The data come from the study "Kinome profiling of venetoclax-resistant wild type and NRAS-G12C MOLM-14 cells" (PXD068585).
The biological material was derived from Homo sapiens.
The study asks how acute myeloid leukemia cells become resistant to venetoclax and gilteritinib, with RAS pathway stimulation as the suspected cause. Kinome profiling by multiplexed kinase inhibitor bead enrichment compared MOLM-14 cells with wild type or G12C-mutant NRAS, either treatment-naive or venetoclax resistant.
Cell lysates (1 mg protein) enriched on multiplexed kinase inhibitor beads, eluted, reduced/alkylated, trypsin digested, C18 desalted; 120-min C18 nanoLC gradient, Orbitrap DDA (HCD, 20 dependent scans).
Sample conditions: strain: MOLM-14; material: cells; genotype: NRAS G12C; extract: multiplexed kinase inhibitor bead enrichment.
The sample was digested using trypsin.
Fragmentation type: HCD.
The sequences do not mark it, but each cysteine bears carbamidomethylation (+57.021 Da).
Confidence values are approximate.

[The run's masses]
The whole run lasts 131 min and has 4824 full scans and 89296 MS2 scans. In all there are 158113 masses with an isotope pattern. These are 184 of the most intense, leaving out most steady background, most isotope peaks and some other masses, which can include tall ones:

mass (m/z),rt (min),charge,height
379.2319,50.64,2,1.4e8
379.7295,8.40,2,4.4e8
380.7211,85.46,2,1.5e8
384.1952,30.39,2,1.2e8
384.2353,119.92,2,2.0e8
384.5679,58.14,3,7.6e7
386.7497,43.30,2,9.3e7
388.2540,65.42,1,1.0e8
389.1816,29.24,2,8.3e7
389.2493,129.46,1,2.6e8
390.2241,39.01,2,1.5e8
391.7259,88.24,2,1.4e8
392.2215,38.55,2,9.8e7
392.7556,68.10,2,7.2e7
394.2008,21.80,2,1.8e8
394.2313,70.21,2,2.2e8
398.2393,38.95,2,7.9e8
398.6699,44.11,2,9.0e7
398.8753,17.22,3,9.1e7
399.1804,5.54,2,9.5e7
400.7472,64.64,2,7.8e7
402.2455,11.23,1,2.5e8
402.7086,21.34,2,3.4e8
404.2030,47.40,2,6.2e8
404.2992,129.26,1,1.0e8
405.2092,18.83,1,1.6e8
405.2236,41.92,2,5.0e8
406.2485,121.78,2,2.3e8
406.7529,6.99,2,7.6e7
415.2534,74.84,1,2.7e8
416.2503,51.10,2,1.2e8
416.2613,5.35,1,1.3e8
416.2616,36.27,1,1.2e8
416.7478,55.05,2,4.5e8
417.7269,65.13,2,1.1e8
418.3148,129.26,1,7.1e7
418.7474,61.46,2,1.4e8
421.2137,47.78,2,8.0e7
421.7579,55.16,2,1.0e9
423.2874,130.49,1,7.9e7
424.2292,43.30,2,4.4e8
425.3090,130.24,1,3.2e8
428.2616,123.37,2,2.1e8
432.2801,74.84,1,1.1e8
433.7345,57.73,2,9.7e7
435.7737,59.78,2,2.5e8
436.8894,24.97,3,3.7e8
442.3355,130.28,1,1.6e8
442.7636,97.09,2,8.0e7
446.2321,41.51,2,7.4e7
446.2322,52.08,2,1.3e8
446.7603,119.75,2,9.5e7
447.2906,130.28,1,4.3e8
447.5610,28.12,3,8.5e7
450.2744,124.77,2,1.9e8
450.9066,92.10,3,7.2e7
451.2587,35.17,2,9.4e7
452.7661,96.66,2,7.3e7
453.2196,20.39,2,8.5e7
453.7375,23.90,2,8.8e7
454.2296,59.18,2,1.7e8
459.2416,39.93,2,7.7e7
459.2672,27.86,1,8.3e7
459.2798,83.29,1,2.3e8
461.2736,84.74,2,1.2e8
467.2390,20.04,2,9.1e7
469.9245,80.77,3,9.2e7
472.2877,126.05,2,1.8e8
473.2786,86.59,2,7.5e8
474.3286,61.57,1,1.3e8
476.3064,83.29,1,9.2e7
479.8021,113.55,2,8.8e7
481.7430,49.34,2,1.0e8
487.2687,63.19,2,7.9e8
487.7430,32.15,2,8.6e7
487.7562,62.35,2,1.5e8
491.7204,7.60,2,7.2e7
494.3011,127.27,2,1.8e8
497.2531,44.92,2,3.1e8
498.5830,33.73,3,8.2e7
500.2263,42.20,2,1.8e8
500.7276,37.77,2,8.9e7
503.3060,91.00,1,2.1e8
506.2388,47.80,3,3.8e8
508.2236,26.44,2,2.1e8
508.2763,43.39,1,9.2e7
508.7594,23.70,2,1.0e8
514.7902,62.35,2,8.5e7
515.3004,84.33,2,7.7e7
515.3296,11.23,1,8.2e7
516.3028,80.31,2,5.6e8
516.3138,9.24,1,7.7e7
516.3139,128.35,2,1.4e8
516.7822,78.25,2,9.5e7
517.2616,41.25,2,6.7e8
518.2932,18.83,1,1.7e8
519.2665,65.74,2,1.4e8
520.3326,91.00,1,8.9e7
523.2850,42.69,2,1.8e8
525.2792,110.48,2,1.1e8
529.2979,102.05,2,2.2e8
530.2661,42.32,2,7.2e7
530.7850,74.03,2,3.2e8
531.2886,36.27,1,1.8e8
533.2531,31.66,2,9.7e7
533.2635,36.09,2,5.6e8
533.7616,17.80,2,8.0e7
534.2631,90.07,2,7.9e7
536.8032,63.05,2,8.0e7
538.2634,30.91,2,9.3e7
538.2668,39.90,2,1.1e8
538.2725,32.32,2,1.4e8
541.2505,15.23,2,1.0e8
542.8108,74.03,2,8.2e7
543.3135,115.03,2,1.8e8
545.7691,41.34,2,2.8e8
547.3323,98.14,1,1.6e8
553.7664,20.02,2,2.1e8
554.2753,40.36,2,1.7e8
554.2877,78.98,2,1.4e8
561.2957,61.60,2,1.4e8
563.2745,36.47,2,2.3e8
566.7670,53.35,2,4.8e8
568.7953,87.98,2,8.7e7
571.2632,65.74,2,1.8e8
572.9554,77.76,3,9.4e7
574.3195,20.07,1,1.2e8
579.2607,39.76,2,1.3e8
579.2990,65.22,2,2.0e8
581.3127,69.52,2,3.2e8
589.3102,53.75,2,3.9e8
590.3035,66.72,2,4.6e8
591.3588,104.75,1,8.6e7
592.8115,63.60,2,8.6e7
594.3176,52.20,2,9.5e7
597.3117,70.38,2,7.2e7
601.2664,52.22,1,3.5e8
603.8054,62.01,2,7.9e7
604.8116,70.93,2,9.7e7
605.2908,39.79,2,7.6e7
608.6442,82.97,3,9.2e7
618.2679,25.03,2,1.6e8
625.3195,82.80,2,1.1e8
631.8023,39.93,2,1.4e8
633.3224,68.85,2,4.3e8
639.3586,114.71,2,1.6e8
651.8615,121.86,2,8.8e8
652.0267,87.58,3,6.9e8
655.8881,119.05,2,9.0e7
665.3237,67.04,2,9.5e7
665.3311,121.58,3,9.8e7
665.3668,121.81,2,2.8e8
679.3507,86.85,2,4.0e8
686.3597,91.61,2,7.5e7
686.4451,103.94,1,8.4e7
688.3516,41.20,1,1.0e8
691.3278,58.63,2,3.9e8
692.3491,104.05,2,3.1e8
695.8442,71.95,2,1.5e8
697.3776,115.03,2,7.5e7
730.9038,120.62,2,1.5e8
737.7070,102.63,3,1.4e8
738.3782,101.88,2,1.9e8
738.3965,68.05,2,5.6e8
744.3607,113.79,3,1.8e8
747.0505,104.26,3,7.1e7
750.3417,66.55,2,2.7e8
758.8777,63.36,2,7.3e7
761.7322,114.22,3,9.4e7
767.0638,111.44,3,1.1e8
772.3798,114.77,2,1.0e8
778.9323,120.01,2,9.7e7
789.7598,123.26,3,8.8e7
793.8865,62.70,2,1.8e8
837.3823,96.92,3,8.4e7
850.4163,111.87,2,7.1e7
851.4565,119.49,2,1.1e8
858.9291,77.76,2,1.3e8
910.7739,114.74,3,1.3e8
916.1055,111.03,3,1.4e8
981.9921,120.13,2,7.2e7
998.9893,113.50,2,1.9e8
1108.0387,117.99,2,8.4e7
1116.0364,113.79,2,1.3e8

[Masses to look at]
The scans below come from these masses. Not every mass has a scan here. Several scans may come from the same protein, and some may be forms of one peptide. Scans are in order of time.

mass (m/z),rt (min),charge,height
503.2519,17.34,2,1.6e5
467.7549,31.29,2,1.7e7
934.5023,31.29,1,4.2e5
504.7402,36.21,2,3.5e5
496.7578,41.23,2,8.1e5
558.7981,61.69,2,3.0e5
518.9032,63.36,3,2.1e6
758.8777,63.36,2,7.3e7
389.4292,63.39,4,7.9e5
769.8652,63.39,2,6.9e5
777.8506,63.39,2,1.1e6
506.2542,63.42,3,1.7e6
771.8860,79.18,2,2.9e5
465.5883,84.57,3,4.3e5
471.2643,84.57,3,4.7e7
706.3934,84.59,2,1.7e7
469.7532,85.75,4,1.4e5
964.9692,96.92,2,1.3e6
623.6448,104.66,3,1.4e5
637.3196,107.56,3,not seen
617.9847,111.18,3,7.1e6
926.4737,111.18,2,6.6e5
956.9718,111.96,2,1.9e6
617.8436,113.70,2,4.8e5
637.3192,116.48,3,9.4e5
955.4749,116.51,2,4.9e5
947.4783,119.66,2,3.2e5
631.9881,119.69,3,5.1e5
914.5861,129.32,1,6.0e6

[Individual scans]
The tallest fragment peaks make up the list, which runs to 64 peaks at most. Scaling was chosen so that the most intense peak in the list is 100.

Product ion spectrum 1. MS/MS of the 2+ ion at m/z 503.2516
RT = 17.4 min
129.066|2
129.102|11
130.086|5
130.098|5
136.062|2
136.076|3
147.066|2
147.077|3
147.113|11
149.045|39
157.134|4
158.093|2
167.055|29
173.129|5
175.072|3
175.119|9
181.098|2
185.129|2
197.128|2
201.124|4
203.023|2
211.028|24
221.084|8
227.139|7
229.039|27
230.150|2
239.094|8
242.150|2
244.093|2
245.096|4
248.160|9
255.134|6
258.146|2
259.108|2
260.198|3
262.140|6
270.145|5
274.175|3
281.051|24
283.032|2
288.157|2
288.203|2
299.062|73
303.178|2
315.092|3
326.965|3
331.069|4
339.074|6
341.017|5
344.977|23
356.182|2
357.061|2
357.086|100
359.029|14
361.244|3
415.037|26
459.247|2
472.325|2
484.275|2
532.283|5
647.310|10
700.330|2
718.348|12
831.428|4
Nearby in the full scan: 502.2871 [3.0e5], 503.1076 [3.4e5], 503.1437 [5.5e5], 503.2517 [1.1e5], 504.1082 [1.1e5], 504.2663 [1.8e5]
Possible sequences:
1) SSLADTQQR 0.90
Fragment annotation:
718.348 y6
647.310 y5
175.119 y1
270.145 b3-H2O
532.283 y4
831.428 y7
147.077 a2
175.072 b2
700.330 y6-H2O
158.093 y1-NH3
303.178 y2
288.157 b3

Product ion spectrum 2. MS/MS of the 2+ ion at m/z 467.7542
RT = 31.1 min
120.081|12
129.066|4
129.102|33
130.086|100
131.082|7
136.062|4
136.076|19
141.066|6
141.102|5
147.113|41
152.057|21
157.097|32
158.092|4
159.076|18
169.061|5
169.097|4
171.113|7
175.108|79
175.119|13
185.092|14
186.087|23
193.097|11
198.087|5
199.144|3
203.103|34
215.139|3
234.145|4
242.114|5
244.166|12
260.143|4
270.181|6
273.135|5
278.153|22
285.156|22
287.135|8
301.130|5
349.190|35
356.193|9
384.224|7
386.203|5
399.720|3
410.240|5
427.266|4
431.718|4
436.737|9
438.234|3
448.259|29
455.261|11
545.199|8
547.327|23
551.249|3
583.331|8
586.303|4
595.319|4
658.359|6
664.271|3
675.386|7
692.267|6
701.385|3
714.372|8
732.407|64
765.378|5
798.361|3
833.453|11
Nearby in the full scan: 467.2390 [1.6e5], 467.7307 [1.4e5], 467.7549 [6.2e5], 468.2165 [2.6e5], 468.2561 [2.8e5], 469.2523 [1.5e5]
Possible sequences:
1) TTGQVVAMK 0.99
Fragment annotation:
130.086 y1-NH3
175.108 a2
732.407 y7
147.113 y1
349.190 y3
203.103 b2
129.102 y1-H2O
448.259 y4
186.087 internal-GQ
547.327 y5
285.156 internal-GQV
278.153 y2
159.076 internal-TG
185.092 b2-H2O
833.453 y8
287.135 internal-TGQ
675.386 y6
384.224 internal-GQVV
131.082 internal-TG-CO
171.113 internal-VA
141.066 internal-TG-H2O
658.359 y6-NH3
270.181 internal-VVA
242.114 b3-H2O
386.203 internal-TGQV
158.092 internal-GQ-CO
260.143 y2-H2O
199.144 internal-VV

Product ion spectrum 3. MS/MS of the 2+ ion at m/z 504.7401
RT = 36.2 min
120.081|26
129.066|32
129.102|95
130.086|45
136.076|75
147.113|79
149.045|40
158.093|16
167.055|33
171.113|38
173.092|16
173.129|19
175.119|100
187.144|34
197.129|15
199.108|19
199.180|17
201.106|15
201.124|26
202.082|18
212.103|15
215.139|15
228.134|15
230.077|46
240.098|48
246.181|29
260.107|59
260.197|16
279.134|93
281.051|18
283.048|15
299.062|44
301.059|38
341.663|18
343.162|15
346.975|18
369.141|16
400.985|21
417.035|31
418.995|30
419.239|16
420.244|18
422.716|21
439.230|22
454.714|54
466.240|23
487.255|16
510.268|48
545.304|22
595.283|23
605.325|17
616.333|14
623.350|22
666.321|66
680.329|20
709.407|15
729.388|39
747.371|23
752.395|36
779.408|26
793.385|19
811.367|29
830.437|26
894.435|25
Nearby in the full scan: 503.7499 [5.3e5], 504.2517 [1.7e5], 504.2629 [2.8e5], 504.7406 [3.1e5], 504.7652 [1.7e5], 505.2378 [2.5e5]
Possible sequences:
1) NDLAEYQR 0.99
Fragment annotation:
175.119 y1
136.076 immonium Y
666.321 y5
230.077 b2
779.408 y6
894.435 y7
595.283 y4
466.240 y3
202.082 a2
158.093 y1-NH3
343.162 b3

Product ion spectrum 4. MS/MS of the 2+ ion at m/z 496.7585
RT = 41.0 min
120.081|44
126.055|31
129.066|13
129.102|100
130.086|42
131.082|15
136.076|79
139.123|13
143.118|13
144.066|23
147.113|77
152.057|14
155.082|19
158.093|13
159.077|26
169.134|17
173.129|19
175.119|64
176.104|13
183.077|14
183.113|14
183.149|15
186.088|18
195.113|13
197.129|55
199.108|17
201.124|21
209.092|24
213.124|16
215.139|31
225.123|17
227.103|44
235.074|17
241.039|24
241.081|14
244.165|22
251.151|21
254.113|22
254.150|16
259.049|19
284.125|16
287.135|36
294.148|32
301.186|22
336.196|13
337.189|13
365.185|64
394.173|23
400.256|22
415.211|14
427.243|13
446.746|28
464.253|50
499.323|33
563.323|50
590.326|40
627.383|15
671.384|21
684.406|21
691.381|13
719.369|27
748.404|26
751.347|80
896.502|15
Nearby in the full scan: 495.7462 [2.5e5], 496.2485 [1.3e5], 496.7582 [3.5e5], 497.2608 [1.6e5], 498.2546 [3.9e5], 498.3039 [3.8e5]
Possible sequences:
1) (ac)-TTGQVVAM(ox)K 0.90
Fragment annotation:
129.102 y1-H2O
147.113 y1
365.185 y3
464.253 y4
563.323 y5
227.103 b2-H2O
130.086 y1-NH3
287.135 internal-TGQ
499.323 y5-CH4SO
294.148 y2
748.404 y7
144.066 b1
301.186 y3-CH4SO
400.256 y4-CH4SO
684.406 y7-CH4SO
284.125 b3-H2O
627.383 y6-CH4SO
691.381 y6

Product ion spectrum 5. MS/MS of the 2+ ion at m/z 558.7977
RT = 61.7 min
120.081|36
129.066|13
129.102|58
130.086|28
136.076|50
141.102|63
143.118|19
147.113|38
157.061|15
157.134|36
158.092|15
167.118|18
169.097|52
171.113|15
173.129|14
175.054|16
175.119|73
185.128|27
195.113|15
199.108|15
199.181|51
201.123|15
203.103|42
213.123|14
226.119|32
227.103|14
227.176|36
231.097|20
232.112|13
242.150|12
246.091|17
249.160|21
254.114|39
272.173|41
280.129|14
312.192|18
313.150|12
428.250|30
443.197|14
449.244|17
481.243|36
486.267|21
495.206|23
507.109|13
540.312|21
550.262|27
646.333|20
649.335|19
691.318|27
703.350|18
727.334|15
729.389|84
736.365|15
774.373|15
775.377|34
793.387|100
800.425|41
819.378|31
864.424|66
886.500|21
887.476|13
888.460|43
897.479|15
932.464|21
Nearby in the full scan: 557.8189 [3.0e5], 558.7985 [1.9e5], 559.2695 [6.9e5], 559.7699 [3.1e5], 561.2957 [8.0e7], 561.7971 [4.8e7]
Possible sequences:
1) ALIQCDQLR 0.75
2) anything else 0.25
Fragment annotation:
175.119 y1
157.134 a2
819.378 y6
691.318 y5
185.128 b2
932.464 y7
167.118 b2-H2O
158.092 y1-NH3

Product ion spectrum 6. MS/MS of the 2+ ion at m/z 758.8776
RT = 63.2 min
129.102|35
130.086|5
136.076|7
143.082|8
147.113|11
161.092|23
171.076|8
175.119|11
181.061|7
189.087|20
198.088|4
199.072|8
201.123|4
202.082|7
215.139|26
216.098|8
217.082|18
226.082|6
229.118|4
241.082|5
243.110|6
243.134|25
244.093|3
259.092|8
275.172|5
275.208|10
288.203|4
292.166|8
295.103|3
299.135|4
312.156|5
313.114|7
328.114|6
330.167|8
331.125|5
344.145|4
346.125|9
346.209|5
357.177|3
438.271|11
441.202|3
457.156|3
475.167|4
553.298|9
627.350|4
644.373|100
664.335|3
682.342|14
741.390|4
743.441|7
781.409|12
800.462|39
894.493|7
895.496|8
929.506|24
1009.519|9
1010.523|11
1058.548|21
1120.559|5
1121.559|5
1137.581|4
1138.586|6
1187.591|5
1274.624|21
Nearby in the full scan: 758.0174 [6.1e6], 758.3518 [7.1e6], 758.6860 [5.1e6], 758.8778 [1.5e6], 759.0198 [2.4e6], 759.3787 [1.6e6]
Possible sequences:
1) LESEEEGVPSTAIR 0.99
Fragment annotation:
644.373 y6
800.462 y8
215.139 a2
243.134 b2
929.506 y9
1274.624 y12
1058.548 y10
217.082 internal-ES
175.119 y1
346.125 internal-ESE
199.072 internal-ES-H2O
330.167 b3
259.092 internal-EE
743.441 y7
328.114 internal-ESE-H2O
1187.591 y11
312.156 b3-H2O
241.082 internal-EE-H2O
627.350 y6-NH3
475.167 internal-ESEE
288.203 y2
441.202 b4-H2O
357.177 internal-PSTA
Looks chimeric with: TSQNSELNNM(ox)QDLVEDYKK [z=3] - y1 147.113, b2 189.087, y2 275.208, y3 438.271, y4 553.298, y5 682.342, y6 781.409, y7 894.493, y8 1009.519, y9 1137.581

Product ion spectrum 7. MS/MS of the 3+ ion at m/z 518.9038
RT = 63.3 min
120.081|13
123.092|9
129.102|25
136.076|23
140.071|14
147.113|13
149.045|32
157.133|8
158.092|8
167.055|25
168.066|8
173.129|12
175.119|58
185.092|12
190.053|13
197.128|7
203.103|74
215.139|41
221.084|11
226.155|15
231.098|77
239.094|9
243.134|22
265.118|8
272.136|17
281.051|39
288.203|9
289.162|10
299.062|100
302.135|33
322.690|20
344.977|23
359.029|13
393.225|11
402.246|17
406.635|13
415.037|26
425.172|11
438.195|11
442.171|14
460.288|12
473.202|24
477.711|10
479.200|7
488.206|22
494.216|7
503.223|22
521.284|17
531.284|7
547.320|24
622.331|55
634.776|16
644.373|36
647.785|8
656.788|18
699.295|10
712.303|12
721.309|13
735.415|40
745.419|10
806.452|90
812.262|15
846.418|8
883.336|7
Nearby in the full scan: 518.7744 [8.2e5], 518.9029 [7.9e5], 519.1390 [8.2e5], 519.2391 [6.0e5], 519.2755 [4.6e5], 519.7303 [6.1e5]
Compared with scan 6, the neutral mass is about 37.95 Da heavier. Shared peaks include scan 6's b2, y1, y2 and y6.
Possible sequences:
1) LESEEEGVPSTAIR, carrying a calcium ion in place of two protons (+37.947 Da) at an undetermined site 0.90
Fragment annotation:
175.119 y1
215.139 a2
644.373 y6
547.320 y5
243.134 b2
322.690 y6 2+
656.788 y12 2+
812.262 b7
721.309 y13 2+
460.288 y4
712.303 y13-H2O 2+
438.195 y12 3+
288.203 y2
647.785 y12-H2O 2+
158.092 y1-NH3

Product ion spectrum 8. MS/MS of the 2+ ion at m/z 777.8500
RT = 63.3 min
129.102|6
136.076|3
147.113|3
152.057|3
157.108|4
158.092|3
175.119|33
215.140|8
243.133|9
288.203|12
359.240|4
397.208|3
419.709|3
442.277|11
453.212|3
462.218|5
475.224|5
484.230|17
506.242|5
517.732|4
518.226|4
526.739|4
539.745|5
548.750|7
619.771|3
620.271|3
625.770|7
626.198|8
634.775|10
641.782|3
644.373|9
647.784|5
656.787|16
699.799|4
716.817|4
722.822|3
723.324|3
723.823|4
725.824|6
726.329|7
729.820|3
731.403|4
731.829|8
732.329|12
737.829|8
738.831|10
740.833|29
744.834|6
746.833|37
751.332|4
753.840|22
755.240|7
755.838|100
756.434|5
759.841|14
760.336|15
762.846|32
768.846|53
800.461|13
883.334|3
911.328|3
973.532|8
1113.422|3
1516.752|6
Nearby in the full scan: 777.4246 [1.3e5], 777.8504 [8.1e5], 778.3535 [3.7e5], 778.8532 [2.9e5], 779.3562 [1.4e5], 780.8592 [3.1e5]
The same neutral mass as scan 7, at another charge and at about the same time. A modification may sit on another residue here, which would move the fragments between the two sites. Shared peaks include that scan's b2, y1, y2, y6 and y12 2+.
Possible sequences:
1) LESEEEGVPSTAIR and a calcium ion in place of two protons (+37.947 Da), position not fixed by the fragments 0.90
Fragment annotation:
768.846 precursor-H2O 2+
175.119 y1
656.787 y12 2+
800.461 y8
288.203 y2
442.277 y4-H2O
243.133 b2
644.373 y6
626.198 b5
215.140 a2
755.240 b6
647.784 y12-H2O 2+
359.240 y3
157.108 y1-H2O
911.328 b8
158.092 y1-NH3
883.334 a8

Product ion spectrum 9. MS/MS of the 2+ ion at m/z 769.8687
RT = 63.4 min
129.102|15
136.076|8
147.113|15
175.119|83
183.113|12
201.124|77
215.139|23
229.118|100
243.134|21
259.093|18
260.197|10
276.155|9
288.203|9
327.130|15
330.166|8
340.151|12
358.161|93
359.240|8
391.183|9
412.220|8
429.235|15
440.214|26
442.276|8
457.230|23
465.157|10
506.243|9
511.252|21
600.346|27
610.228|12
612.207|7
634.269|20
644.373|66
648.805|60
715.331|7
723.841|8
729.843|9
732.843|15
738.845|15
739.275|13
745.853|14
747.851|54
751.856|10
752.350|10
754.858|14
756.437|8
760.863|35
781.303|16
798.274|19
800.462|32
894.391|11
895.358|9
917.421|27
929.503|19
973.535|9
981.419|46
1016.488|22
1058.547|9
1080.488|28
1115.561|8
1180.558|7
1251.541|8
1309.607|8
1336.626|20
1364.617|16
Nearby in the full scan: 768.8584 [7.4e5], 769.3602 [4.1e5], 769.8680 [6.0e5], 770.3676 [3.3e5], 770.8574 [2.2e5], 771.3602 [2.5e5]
Compared with scan 6, the neutral mass is about 21.98 Da heavier. The peaks in common include scan 6's b2, b3, y1, y2, y6, y8, y9 and y10.
Possible sequences:
1) LESEEEGVPSTAIR plus a sodium ion in place of a proton (+21.982 Da), site not determined 0.90
Fragment annotation:
175.119 y1
644.373 y6
648.805 y12 2+
760.863 precursor-H2O 2+
800.462 y8
215.139 a2
243.134 b2
1336.626 a13
929.503 y9
1364.617 b13
739.275 b6
610.228 b5
288.203 y2
1058.547 y10
895.358 b8
1251.541 b12
442.276 y4-H2O
330.166 b3
359.240 y3

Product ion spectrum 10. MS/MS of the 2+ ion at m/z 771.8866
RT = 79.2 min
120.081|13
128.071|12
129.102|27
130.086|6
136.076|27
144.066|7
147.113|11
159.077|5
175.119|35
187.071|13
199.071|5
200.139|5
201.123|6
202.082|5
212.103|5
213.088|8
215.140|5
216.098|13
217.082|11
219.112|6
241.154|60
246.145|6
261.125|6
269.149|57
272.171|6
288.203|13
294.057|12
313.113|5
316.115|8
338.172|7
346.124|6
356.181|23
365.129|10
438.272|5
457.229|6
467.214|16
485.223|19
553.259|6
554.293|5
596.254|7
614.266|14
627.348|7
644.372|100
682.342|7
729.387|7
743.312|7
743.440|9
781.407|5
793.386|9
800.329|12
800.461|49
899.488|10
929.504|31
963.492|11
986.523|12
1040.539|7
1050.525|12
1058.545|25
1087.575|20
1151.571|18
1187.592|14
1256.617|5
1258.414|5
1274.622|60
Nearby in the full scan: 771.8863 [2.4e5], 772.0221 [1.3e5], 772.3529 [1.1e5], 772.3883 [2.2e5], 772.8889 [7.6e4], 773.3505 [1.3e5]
Compared with scan 6, the neutral mass is about 26.02 Da heavier. The peaks in common include that scan's y2, y6, y7, y8, y9, y10, y11 and y12. Shifted by that mass: scan 6's b2 to 269.149, b3 to 356.181.
Possible sequences:
1) (+26)-LESEEEGVPSTAIR 0.80
2) anything else 0.20
Fragment annotation:
644.372 y6
1274.622 y12
241.154 a2
269.149 b2
800.461 y8
175.119 y1
929.504 y9
1058.545 y10
356.181 b3
485.223 b4
467.214 b4-H2O
614.266 b5
1187.592 y11
187.071 internal-EG
288.203 y2
800.329 b7
217.082 internal-ES
743.440 y7
316.115 internal-EEG
596.254 b5-H2O
1040.539 y10-H2O
743.312 b6
627.348 y6-NH3
338.172 b3-H2O
346.124 internal-ESE
457.229 a4
159.077 internal-EG-CO
1256.617 y12-H2O
199.071 internal-ES-H2O

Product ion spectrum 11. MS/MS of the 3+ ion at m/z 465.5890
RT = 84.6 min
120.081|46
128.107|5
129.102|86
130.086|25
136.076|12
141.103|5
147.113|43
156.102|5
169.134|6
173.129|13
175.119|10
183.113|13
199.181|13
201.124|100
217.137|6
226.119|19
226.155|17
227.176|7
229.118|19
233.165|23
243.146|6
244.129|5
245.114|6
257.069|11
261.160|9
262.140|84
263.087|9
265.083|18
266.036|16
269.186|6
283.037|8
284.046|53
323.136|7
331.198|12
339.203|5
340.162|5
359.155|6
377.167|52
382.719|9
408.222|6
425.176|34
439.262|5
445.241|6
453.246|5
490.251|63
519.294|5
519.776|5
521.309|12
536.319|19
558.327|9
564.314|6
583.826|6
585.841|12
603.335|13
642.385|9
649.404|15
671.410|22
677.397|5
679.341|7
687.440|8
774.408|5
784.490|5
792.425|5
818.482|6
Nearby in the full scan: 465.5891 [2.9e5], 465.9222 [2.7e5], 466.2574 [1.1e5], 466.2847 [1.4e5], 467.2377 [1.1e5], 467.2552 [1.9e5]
Possible sequences:
1) DLKPQN(-nh3)LLIDDK 0.70
2) DLKPQ(-nh3)NLLIDDK 0.05
3) anything else 0.25
The fragments leave the site open.
Fragment annotation (first sequence):
201.124 a2
129.102 y1-H2O
262.140 y2
490.251 y4
377.167 y3
147.113 y1
130.086 y1-NH3
226.119 internal-PQ
229.118 b2
226.155 internal-KP
199.181 internal-LL-CO
603.335 y5
323.136 internal-PQN(-nh3)
227.176 internal-LL
679.341 b6
245.114 y2-NH3
583.826 y10 2+
359.155 y3-H2O
564.314 b5-H2O
339.203 b3-H2O
244.129 y2-H2O
774.408 b7-H2O
519.776 y9 2+
792.425 b7

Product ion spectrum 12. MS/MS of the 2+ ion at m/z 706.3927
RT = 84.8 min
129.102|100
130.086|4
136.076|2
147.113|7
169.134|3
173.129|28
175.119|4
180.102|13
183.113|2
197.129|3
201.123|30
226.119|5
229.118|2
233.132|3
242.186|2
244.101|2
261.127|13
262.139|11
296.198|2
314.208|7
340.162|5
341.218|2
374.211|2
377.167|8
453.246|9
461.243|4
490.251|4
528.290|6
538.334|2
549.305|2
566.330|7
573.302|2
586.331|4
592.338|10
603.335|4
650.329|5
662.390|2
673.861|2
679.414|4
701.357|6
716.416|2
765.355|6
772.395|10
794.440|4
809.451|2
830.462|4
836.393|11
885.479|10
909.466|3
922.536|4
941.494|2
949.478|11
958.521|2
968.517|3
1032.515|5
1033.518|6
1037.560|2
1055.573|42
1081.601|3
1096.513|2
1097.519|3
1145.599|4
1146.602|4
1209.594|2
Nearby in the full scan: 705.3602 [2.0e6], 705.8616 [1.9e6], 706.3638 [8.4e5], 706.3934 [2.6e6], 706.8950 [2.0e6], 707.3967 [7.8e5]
Possible sequences:
1) DLKPQNLLIDDK 0.99
Fragment annotation:
129.102 y1-H2O
1055.573 y9
201.123 a2
262.139 y2
592.338 y10 2+
453.246 internal-PQNL
377.167 y3
147.113 y1
566.330 internal-PQNLL
528.290 y9 2+
340.162 internal-PQN
490.251 y4
679.414 internal-PQNLLI
830.462 y7
603.335 y5
130.086 y1-NH3
922.536 b8
1037.560 y9-H2O
958.521 y8
941.494 y8-NH3
229.118 b2
809.451 b7
716.416 y6
341.218 internal-NLL
Looks chimeric with: TVLM(ox)LADQM(ox)ISR [z=2] - y1 175.119, b3 314.208, b4 461.243, y5 650.329, y6 765.355, y7 836.393, y8 949.478, y9 1096.513, y10 1209.594

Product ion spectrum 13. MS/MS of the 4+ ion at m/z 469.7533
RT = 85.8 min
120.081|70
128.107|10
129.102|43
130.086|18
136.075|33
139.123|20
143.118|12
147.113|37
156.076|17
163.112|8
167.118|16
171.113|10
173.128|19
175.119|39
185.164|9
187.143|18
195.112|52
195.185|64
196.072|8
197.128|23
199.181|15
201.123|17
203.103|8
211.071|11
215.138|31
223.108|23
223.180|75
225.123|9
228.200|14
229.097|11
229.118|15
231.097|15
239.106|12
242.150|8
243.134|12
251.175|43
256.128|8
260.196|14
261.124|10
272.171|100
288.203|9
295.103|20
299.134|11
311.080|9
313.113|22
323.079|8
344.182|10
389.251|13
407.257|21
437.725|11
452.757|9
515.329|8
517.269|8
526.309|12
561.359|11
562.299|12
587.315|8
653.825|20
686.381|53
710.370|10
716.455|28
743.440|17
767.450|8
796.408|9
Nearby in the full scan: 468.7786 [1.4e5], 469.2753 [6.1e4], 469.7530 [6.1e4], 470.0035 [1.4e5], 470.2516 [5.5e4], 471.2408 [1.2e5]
Possible sequences:
1) LTELLGESEHQLHLTR 0.90
Fragment annotation:
175.119 y1
215.138 b2
197.128 b2-H2O
653.825 y11 2+
187.143 a2
389.251 y3
526.309 y4
344.182 b3
710.370 y12 2+
452.757 y7 2+
767.450 y6

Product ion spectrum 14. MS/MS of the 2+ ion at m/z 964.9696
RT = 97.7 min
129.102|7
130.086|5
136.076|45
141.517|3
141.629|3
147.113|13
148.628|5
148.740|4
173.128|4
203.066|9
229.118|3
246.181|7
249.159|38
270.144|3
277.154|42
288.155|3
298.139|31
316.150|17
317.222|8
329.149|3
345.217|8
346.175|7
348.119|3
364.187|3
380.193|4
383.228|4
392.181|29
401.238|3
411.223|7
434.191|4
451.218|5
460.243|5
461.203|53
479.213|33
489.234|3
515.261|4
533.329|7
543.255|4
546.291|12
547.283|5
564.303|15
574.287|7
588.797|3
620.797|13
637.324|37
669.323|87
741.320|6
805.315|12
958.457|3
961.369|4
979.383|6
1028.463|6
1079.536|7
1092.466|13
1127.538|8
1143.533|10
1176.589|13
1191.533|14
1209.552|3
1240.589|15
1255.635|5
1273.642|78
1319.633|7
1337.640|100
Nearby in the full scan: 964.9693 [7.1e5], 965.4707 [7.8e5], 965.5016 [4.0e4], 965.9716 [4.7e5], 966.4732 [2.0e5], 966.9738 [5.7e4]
Possible sequences:
1) YLDSIPPGQYM(ox)DSSLVK 0.99
Fragment annotation:
1337.640 y12
669.323 y12 2+
1273.642 y12-CH4SO
461.203 b4-H2O
136.076 immonium Y
277.154 b2
249.159 a2
637.324 y12-CH4SO 2+
479.213 b4
298.139 internal-LDS-H2O
392.181 b3
316.150 internal-LDS
1240.589 y11
620.797 y11 2+
147.113 y1
1176.589 y11-CH4SO
1143.533 y10
203.066 internal-DS
246.181 y2
1079.536 y10-CH4SO
129.102 y1-H2O
533.329 y5
1319.633 y12-H2O
574.287 b5-H2O
130.086 y1-NH3
451.218 a4
380.193 internal-PPGQ
543.255 internal-PPGQY
958.457 y8
288.155 internal-SSL
229.118 internal-LD
270.144 internal-SSL-H2O
588.797 y11-CH4SO 2+
364.187 a3

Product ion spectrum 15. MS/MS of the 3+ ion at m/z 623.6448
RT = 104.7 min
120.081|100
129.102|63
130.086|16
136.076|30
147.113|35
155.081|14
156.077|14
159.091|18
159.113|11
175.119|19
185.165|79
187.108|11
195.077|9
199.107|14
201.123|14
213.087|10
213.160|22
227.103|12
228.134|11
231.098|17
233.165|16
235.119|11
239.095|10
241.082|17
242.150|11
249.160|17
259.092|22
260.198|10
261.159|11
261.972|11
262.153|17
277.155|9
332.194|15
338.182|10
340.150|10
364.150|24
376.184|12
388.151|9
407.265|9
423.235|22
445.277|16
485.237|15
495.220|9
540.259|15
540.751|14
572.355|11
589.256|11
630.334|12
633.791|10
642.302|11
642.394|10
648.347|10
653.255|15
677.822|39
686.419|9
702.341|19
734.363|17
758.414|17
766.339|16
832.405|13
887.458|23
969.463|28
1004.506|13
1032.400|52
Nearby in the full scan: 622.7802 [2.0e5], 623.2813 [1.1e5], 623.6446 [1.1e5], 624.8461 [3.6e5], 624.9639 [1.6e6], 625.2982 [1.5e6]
Possible sequences:
1) HPNIVSLQDVLM(ox)Q(deam)DSR 0.70
2) anything else 0.30
Fragment annotation:
702.341 y6-CH4SO
175.119 y1
262.153 y2
766.339 y6
653.255 y5
1004.506 b9
630.334 b6-H2O
589.256 y5-CH4SO
235.119 b2
648.347 b6

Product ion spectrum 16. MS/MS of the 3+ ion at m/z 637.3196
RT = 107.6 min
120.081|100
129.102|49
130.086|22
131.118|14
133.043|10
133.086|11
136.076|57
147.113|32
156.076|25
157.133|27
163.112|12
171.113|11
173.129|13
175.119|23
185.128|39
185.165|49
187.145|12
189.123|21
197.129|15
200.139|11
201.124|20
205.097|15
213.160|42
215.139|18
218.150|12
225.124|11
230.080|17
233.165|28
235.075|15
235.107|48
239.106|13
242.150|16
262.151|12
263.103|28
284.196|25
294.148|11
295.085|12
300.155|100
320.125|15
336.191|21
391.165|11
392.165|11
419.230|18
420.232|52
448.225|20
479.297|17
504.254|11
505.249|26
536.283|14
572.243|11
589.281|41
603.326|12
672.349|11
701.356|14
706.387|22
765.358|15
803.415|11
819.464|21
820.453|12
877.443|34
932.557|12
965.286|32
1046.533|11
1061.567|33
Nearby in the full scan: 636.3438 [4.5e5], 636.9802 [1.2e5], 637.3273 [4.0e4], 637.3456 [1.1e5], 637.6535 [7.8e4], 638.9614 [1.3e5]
Possible sequences:
1) (ac)-HPNIVSLQDVLM(ox)QDSR 0.35
2) anything else 0.65
Fragment annotation:
175.119 y1
765.358 y6
701.356 y6-CH4SO
262.151 y2
603.326 b5
1046.533 b9
672.349 b6-H2O
504.254 b4

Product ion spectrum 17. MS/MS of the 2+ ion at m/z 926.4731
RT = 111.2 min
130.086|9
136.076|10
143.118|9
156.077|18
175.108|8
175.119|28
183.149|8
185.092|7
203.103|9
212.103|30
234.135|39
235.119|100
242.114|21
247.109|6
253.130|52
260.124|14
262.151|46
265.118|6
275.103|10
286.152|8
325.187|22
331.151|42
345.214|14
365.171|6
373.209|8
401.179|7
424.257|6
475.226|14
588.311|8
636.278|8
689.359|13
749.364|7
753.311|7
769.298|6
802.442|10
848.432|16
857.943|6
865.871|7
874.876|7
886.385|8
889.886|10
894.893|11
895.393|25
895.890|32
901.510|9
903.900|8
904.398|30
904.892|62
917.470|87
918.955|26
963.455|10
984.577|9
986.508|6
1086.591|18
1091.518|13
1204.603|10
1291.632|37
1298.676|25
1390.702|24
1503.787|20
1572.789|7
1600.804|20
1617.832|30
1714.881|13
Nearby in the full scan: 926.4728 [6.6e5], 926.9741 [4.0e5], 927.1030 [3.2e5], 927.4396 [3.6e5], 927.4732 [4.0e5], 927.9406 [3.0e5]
Possible sequences:
1) HPNIVSLQDVLMQDSR 0.99
Fragment annotation:
235.119 b2
917.470 precursor-H2O 2+
262.151 y2
331.151 b3-H2O
1291.632 y11
212.103 internal-PN
1617.832 y14
175.119 y1
1390.702 y12
325.187 internal-PNI
1600.804 y14-NH3
1503.787 y13
848.432 y7
1714.881 y15
1091.518 y9
1204.603 y10
963.455 y8
636.278 y5
1572.789 b14-H2O
749.364 y6
424.257 internal-PNIV
986.508 b9-H2O
857.943 y15 2+

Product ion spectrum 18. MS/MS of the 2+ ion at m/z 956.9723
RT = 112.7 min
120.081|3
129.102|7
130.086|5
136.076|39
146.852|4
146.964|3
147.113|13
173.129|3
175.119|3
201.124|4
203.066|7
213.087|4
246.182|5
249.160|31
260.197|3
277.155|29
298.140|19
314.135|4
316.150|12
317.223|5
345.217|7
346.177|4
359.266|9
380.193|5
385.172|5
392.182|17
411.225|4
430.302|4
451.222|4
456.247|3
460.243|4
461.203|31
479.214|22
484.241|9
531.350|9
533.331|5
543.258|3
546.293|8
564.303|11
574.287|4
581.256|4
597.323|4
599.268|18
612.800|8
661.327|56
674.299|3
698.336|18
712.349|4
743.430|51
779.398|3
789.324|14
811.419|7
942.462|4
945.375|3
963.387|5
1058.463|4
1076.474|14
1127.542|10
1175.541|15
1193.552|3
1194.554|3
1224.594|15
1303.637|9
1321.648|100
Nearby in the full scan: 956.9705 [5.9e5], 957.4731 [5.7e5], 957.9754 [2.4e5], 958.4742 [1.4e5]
Relative to scan 14, this peptide measures about 15.99 Da lighter. The peaks in common include scan 14's b2, b3, b4, y1, y2 and y5. Shifted by that mass, divided by the ion's charge: scan 14's y8 to 942.462, y10 to 1127.542, y11 to 1224.594, y11 2+ to 612.800, y12 to 1321.648.
Possible sequences:
1) YLDSIPPGQYMDSSLVK 0.99
Fragment annotation:
1321.648 y12
661.327 y12 2+
136.076 immonium Y
249.160 a2
461.203 b4-H2O
277.155 b2
479.214 b4
298.140 internal-LDS-H2O
392.182 b3
1224.594 y11
147.113 y1
316.150 internal-LDS
1127.542 y10
1303.637 y12-H2O
359.266 y3
612.800 y11 2+
203.066 internal-DS
129.102 y1-H2O
533.331 y5
380.193 internal-PPGQ
130.086 y1-NH3
246.182 y2
574.287 b5-H2O
942.462 y8
201.124 internal-SI
451.222 a4
779.398 y7
543.258 internal-PPGQY
173.129 internal-SI-CO
674.299 internal-PPGQYM

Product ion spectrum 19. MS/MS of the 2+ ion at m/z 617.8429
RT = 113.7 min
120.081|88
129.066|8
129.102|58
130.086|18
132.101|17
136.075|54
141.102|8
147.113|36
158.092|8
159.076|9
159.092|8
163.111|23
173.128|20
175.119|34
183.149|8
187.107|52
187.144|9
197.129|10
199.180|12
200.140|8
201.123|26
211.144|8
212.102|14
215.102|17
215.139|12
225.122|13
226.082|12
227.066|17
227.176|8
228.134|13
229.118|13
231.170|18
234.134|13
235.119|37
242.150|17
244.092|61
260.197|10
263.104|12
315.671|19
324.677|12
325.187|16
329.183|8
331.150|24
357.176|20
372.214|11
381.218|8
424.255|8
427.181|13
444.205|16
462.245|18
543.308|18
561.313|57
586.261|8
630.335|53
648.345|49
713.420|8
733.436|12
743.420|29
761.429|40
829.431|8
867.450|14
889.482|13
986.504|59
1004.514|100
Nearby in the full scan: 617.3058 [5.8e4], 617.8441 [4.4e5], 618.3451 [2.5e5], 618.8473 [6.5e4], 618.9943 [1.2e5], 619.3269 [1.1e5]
Compared with scan 17, this peptide measures about 617.26 Da lighter. The peaks in common include that scan's b2. Shifted by that mass: scan 17's y6 to 132.101 (y1 here), y7 to 231.170 (y2 here).
Possible sequences:
1) HPNIVSLQDVL 0.99
Fragment annotation:
1004.514 b9
244.092 internal-QD
986.504 b9-H2O
561.313 b5
630.335 b6-H2O
187.107 internal-VS
648.345 b6
761.429 b7
235.119 b2
743.420 b7-H2O
201.123 internal-SL
331.150 b3-H2O
357.176 internal-LQD
173.128 internal-SL-CO
315.671 b6-H2O 2+
231.170 y2
543.308 b5-H2O
462.245 b4
132.101 y1
242.150 internal-LQ
215.102 internal-DV
325.187 internal-PNI
444.205 internal-SLQD
212.102 internal-PN
228.134 internal-NI
889.482 b8
733.436 a7
324.677 b6 2+
372.214 b7-H2O 2+
329.183 internal-SLQ
381.218 b7 2+
200.140 internal-NI-CO
424.255 internal-PNIV

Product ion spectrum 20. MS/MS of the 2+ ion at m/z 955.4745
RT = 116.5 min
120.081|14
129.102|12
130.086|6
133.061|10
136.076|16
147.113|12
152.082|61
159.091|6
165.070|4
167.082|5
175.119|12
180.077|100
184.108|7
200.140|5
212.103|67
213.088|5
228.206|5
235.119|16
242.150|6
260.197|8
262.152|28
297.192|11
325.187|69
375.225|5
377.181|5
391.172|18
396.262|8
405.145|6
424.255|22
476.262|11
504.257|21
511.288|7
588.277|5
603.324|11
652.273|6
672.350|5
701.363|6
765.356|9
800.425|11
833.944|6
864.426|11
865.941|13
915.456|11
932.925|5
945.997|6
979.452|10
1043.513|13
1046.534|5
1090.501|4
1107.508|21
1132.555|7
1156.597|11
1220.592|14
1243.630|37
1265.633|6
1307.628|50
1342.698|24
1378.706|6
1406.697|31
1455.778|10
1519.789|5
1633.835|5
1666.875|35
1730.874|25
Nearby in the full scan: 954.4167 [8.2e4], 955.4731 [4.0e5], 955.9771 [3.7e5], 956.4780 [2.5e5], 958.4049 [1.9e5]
Possible sequences:
1) (ac)-HPNIVSLQDVLM(ox)QDSR 0.90
Fragment annotation:
180.077 b1
325.187 internal-PNI
212.103 internal-PN
152.082 a1
1307.628 y11
1243.630 y11-CH4SO
1666.875 y15-CH4SO
1406.697 y12
262.152 y2
1730.874 y15
1342.698 y12-CH4SO
424.255 internal-PNIV
1107.508 y9
504.257 b4
391.172 b3
1220.592 y10
1043.513 y9-CH4SO
865.941 y15 2+
175.119 y1
864.426 y7
476.262 a4
915.456 y8-CH4SO
603.324 b5
1156.597 y10-CH4SO
800.425 y7-CH4SO
979.452 y8
1455.778 y13-CH4SO
765.356 y6
511.288 internal-PNIVS
184.108 internal-PN-CO
833.944 y15-CH4SO 2+
242.150 internal-LQ
652.273 y5
701.363 y6-CH4SO
1633.835 y14
588.277 y5-CH4SO
672.350 b6-H2O
1519.789 y13
377.181 y3
1046.534 b9

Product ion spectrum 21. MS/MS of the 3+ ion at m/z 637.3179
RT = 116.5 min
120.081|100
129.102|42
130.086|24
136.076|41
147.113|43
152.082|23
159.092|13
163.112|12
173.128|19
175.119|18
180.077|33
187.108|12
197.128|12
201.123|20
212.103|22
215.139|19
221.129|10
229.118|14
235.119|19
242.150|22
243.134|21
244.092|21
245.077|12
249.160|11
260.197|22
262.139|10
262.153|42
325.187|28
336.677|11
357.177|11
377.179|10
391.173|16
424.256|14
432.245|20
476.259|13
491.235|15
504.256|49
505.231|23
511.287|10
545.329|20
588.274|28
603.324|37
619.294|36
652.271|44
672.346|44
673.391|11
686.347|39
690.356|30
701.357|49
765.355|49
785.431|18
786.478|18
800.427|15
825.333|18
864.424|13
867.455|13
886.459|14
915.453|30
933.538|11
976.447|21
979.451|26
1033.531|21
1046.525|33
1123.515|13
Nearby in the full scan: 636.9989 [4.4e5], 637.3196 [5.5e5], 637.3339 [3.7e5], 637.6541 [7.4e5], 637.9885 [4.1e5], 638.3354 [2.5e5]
Same neutral mass as scan 20, at another charge and at about the same time. Shared peaks include that scan's b9, y1, y2, y3, y5, y6, y7 and y8.
Possible sequences:
1) (ac)-HPNIVSLQDVLM(ox)QDSR 0.85
2) anything else 0.15
Fragment annotation:
504.256 b4
765.355 y6
701.357 y6-CH4SO
652.271 y5
672.346 b6-H2O
262.153 y2
603.324 b5
1046.525 b9
180.077 b1
915.453 y8-CH4SO
690.356 b6
325.187 internal-PNI
588.274 y5-CH4SO
979.451 y8
152.082 a1
505.231 y4
175.119 y1
785.431 b7-H2O
391.173 b3
800.427 y7-CH4SO
424.256 internal-PNIV
864.424 y7
476.259 a4
336.677 b6-H2O 2+
357.177 internal-LQD
377.179 y3
511.287 internal-PNIVS

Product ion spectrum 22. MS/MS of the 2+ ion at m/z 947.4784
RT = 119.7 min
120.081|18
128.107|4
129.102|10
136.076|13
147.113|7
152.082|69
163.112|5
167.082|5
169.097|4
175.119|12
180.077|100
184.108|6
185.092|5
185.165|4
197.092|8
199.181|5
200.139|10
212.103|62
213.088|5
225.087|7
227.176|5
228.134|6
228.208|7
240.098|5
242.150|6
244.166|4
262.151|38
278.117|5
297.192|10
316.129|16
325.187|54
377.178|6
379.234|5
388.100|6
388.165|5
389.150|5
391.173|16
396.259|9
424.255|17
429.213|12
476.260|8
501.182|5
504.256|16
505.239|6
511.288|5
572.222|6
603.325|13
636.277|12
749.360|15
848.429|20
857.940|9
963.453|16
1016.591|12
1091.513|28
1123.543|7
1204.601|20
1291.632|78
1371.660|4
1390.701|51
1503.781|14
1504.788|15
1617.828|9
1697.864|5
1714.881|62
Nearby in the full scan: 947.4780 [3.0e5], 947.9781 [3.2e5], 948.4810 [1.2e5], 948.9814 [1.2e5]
Compared with scan 21, this peptide measures about 15.99 Da lighter. Recurring here: scan 21's b1, b3, b4, b5, y1, y2, y3 and y4. Shifted by that mass: scan 21's y5 to 636.277, y6 to 749.360, y7 to 848.429, y8 to 963.453.
Possible sequences:
1) (ac)-HPNIVSLQDVLMQDSR 0.90
Fragment annotation:
180.077 b1
1291.632 y11
152.082 a1
212.103 internal-PN
1714.881 y15
325.187 internal-PNI
1390.701 y12
262.151 y2
1091.513 y9
1204.601 y10
848.429 y7
424.255 internal-PNIV
391.173 b3
504.256 b4
963.453 y8
1504.788 y13 iso1
749.360 y6
1503.781 y13
603.325 b5
636.277 y5
175.119 y1
200.139 internal-NI-CO
857.940 y15 2+
1617.828 y14
476.260 a4
228.134 internal-NI
505.239 y4
377.178 y3
242.150 internal-LQ
184.108 internal-PN-CO
511.288 internal-PNIVS
1697.864 y15-NH3

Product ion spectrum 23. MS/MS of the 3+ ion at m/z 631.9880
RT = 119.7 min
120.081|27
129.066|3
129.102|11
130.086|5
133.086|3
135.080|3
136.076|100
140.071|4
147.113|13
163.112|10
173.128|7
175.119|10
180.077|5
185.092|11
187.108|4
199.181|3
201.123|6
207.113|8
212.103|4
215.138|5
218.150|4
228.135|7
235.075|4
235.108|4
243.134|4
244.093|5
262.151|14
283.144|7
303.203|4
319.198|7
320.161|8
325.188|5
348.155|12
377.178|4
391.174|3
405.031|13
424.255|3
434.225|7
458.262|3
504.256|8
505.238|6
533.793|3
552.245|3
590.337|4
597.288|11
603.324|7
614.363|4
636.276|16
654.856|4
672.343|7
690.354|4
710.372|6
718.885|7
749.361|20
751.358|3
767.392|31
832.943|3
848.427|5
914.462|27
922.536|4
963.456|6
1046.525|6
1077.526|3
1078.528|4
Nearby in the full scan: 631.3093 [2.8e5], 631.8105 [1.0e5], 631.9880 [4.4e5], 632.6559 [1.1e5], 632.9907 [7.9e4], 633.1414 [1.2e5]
The same neutral mass as scan 22, at another charge and at about the same time. The peaks in common include scan 22's y1, y2, y3, y4, y5, y6, y7 and y8.
Possible sequences:
1) (ac)-HPNIVSLQDVLMQDSR 0.90
Fragment annotation:
749.361 y6
636.276 y5
262.151 y2
175.119 y1
504.256 b4
603.324 b5
672.343 b6-H2O
963.456 y8
1046.525 b9
505.238 y4
180.077 b1
325.188 internal-PNI
848.427 y7
690.354 b6
377.178 y3
391.174 b3
424.255 internal-PNIV

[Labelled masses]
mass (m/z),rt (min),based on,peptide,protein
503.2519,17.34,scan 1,SSLADTQQR,SDCCAG8
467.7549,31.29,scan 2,TTGQVVAMK,CDK1
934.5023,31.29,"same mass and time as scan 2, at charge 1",TTGQVVAMK,CDK1
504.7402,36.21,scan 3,NDLAEYQR,SDCCAG8
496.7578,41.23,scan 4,(ac)-TTGQVVAM(ox)K,CDK1
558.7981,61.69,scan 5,ALIQCDQLR (uncertain),"SDCCAG8, if the peptide is right"
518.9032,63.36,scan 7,LESEEEGVPSTAIR with a calcium ion in place of two protons (+37.947 Da); the site is not settled,CDK1
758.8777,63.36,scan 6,LESEEEGVPSTAIR,CDK1
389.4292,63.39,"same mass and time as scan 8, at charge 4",LESEEEGVPSTAIR with a calcium ion in place of two protons (+37.947 Da) (unlocalised),CDK1
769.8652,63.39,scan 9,"LESEEEGVPSTAIR and a sodium ion in place of a proton (+21.982 Da), position not fixed by the fragments",CDK1
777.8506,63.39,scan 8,"LESEEEGVPSTAIR plus a calcium ion in place of two protons (+37.947 Da), site not determined",CDK1
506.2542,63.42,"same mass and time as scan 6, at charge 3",LESEEEGVPSTAIR,CDK1
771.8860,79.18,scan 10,(+26)-LESEEEGVPSTAIR (uncertain),"CDK1, if the peptide is right"
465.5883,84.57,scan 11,DLKPQN(-nh3)LLIDDK (uncertain),"CDK1, if the peptide is right"
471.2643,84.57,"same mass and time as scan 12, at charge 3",DLKPQNLLIDDK,CDK1
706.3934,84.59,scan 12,DLKPQNLLIDDK,CDK1
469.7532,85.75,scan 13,LTELLGESEHQLHLTR,SDCCAG8
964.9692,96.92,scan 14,YLDSIPPGQYM(ox)DSSLVK,CDK1
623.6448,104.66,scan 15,HPNIVSLQDVLM(ox)Q(deam)DSR (uncertain),"CDK1, if the peptide is right"
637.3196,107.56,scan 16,(ac)-HPNIVSLQDVLM(ox)QDSR (only a guess),"CDK1, if the peptide is right"
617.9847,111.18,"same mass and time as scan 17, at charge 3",HPNIVSLQDVLMQDSR,CDK1
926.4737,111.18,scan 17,HPNIVSLQDVLMQDSR,CDK1
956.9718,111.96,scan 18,YLDSIPPGQYMDSSLVK,CDK1
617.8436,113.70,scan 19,HPNIVSLQDVL,CDK1
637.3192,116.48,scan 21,(ac)-HPNIVSLQDVLM(ox)QDSR,CDK1
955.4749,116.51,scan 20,(ac)-HPNIVSLQDVLM(ox)QDSR,CDK1
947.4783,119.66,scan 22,(ac)-HPNIVSLQDVLMQDSR,CDK1
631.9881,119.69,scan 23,(ac)-HPNIVSLQDVLMQDSR,CDK1
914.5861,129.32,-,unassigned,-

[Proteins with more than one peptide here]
- Scans 1, 3 and 13: 3 peptides of Serologically defined colon cancer antigen 8 (SDCCAG8, Q86SQ7). These scans cover residues 248-255, 324-332 and 524-539 of its 713 residues. Scan 5 may belong here too.
- Scans 2, 4, 6, 7, 8, 9, 12, 14, 17, 18, 19, 20, 21, 22 and 23: 6 peptides of Cyclin-dependent kinase 1 (CDK1, P06493). These scans cover residues 25-33, 37-50, 60-75, 90-106 and 128-139 of its 297 residues. Scans 10, 11, 15 and 16 may belong here too.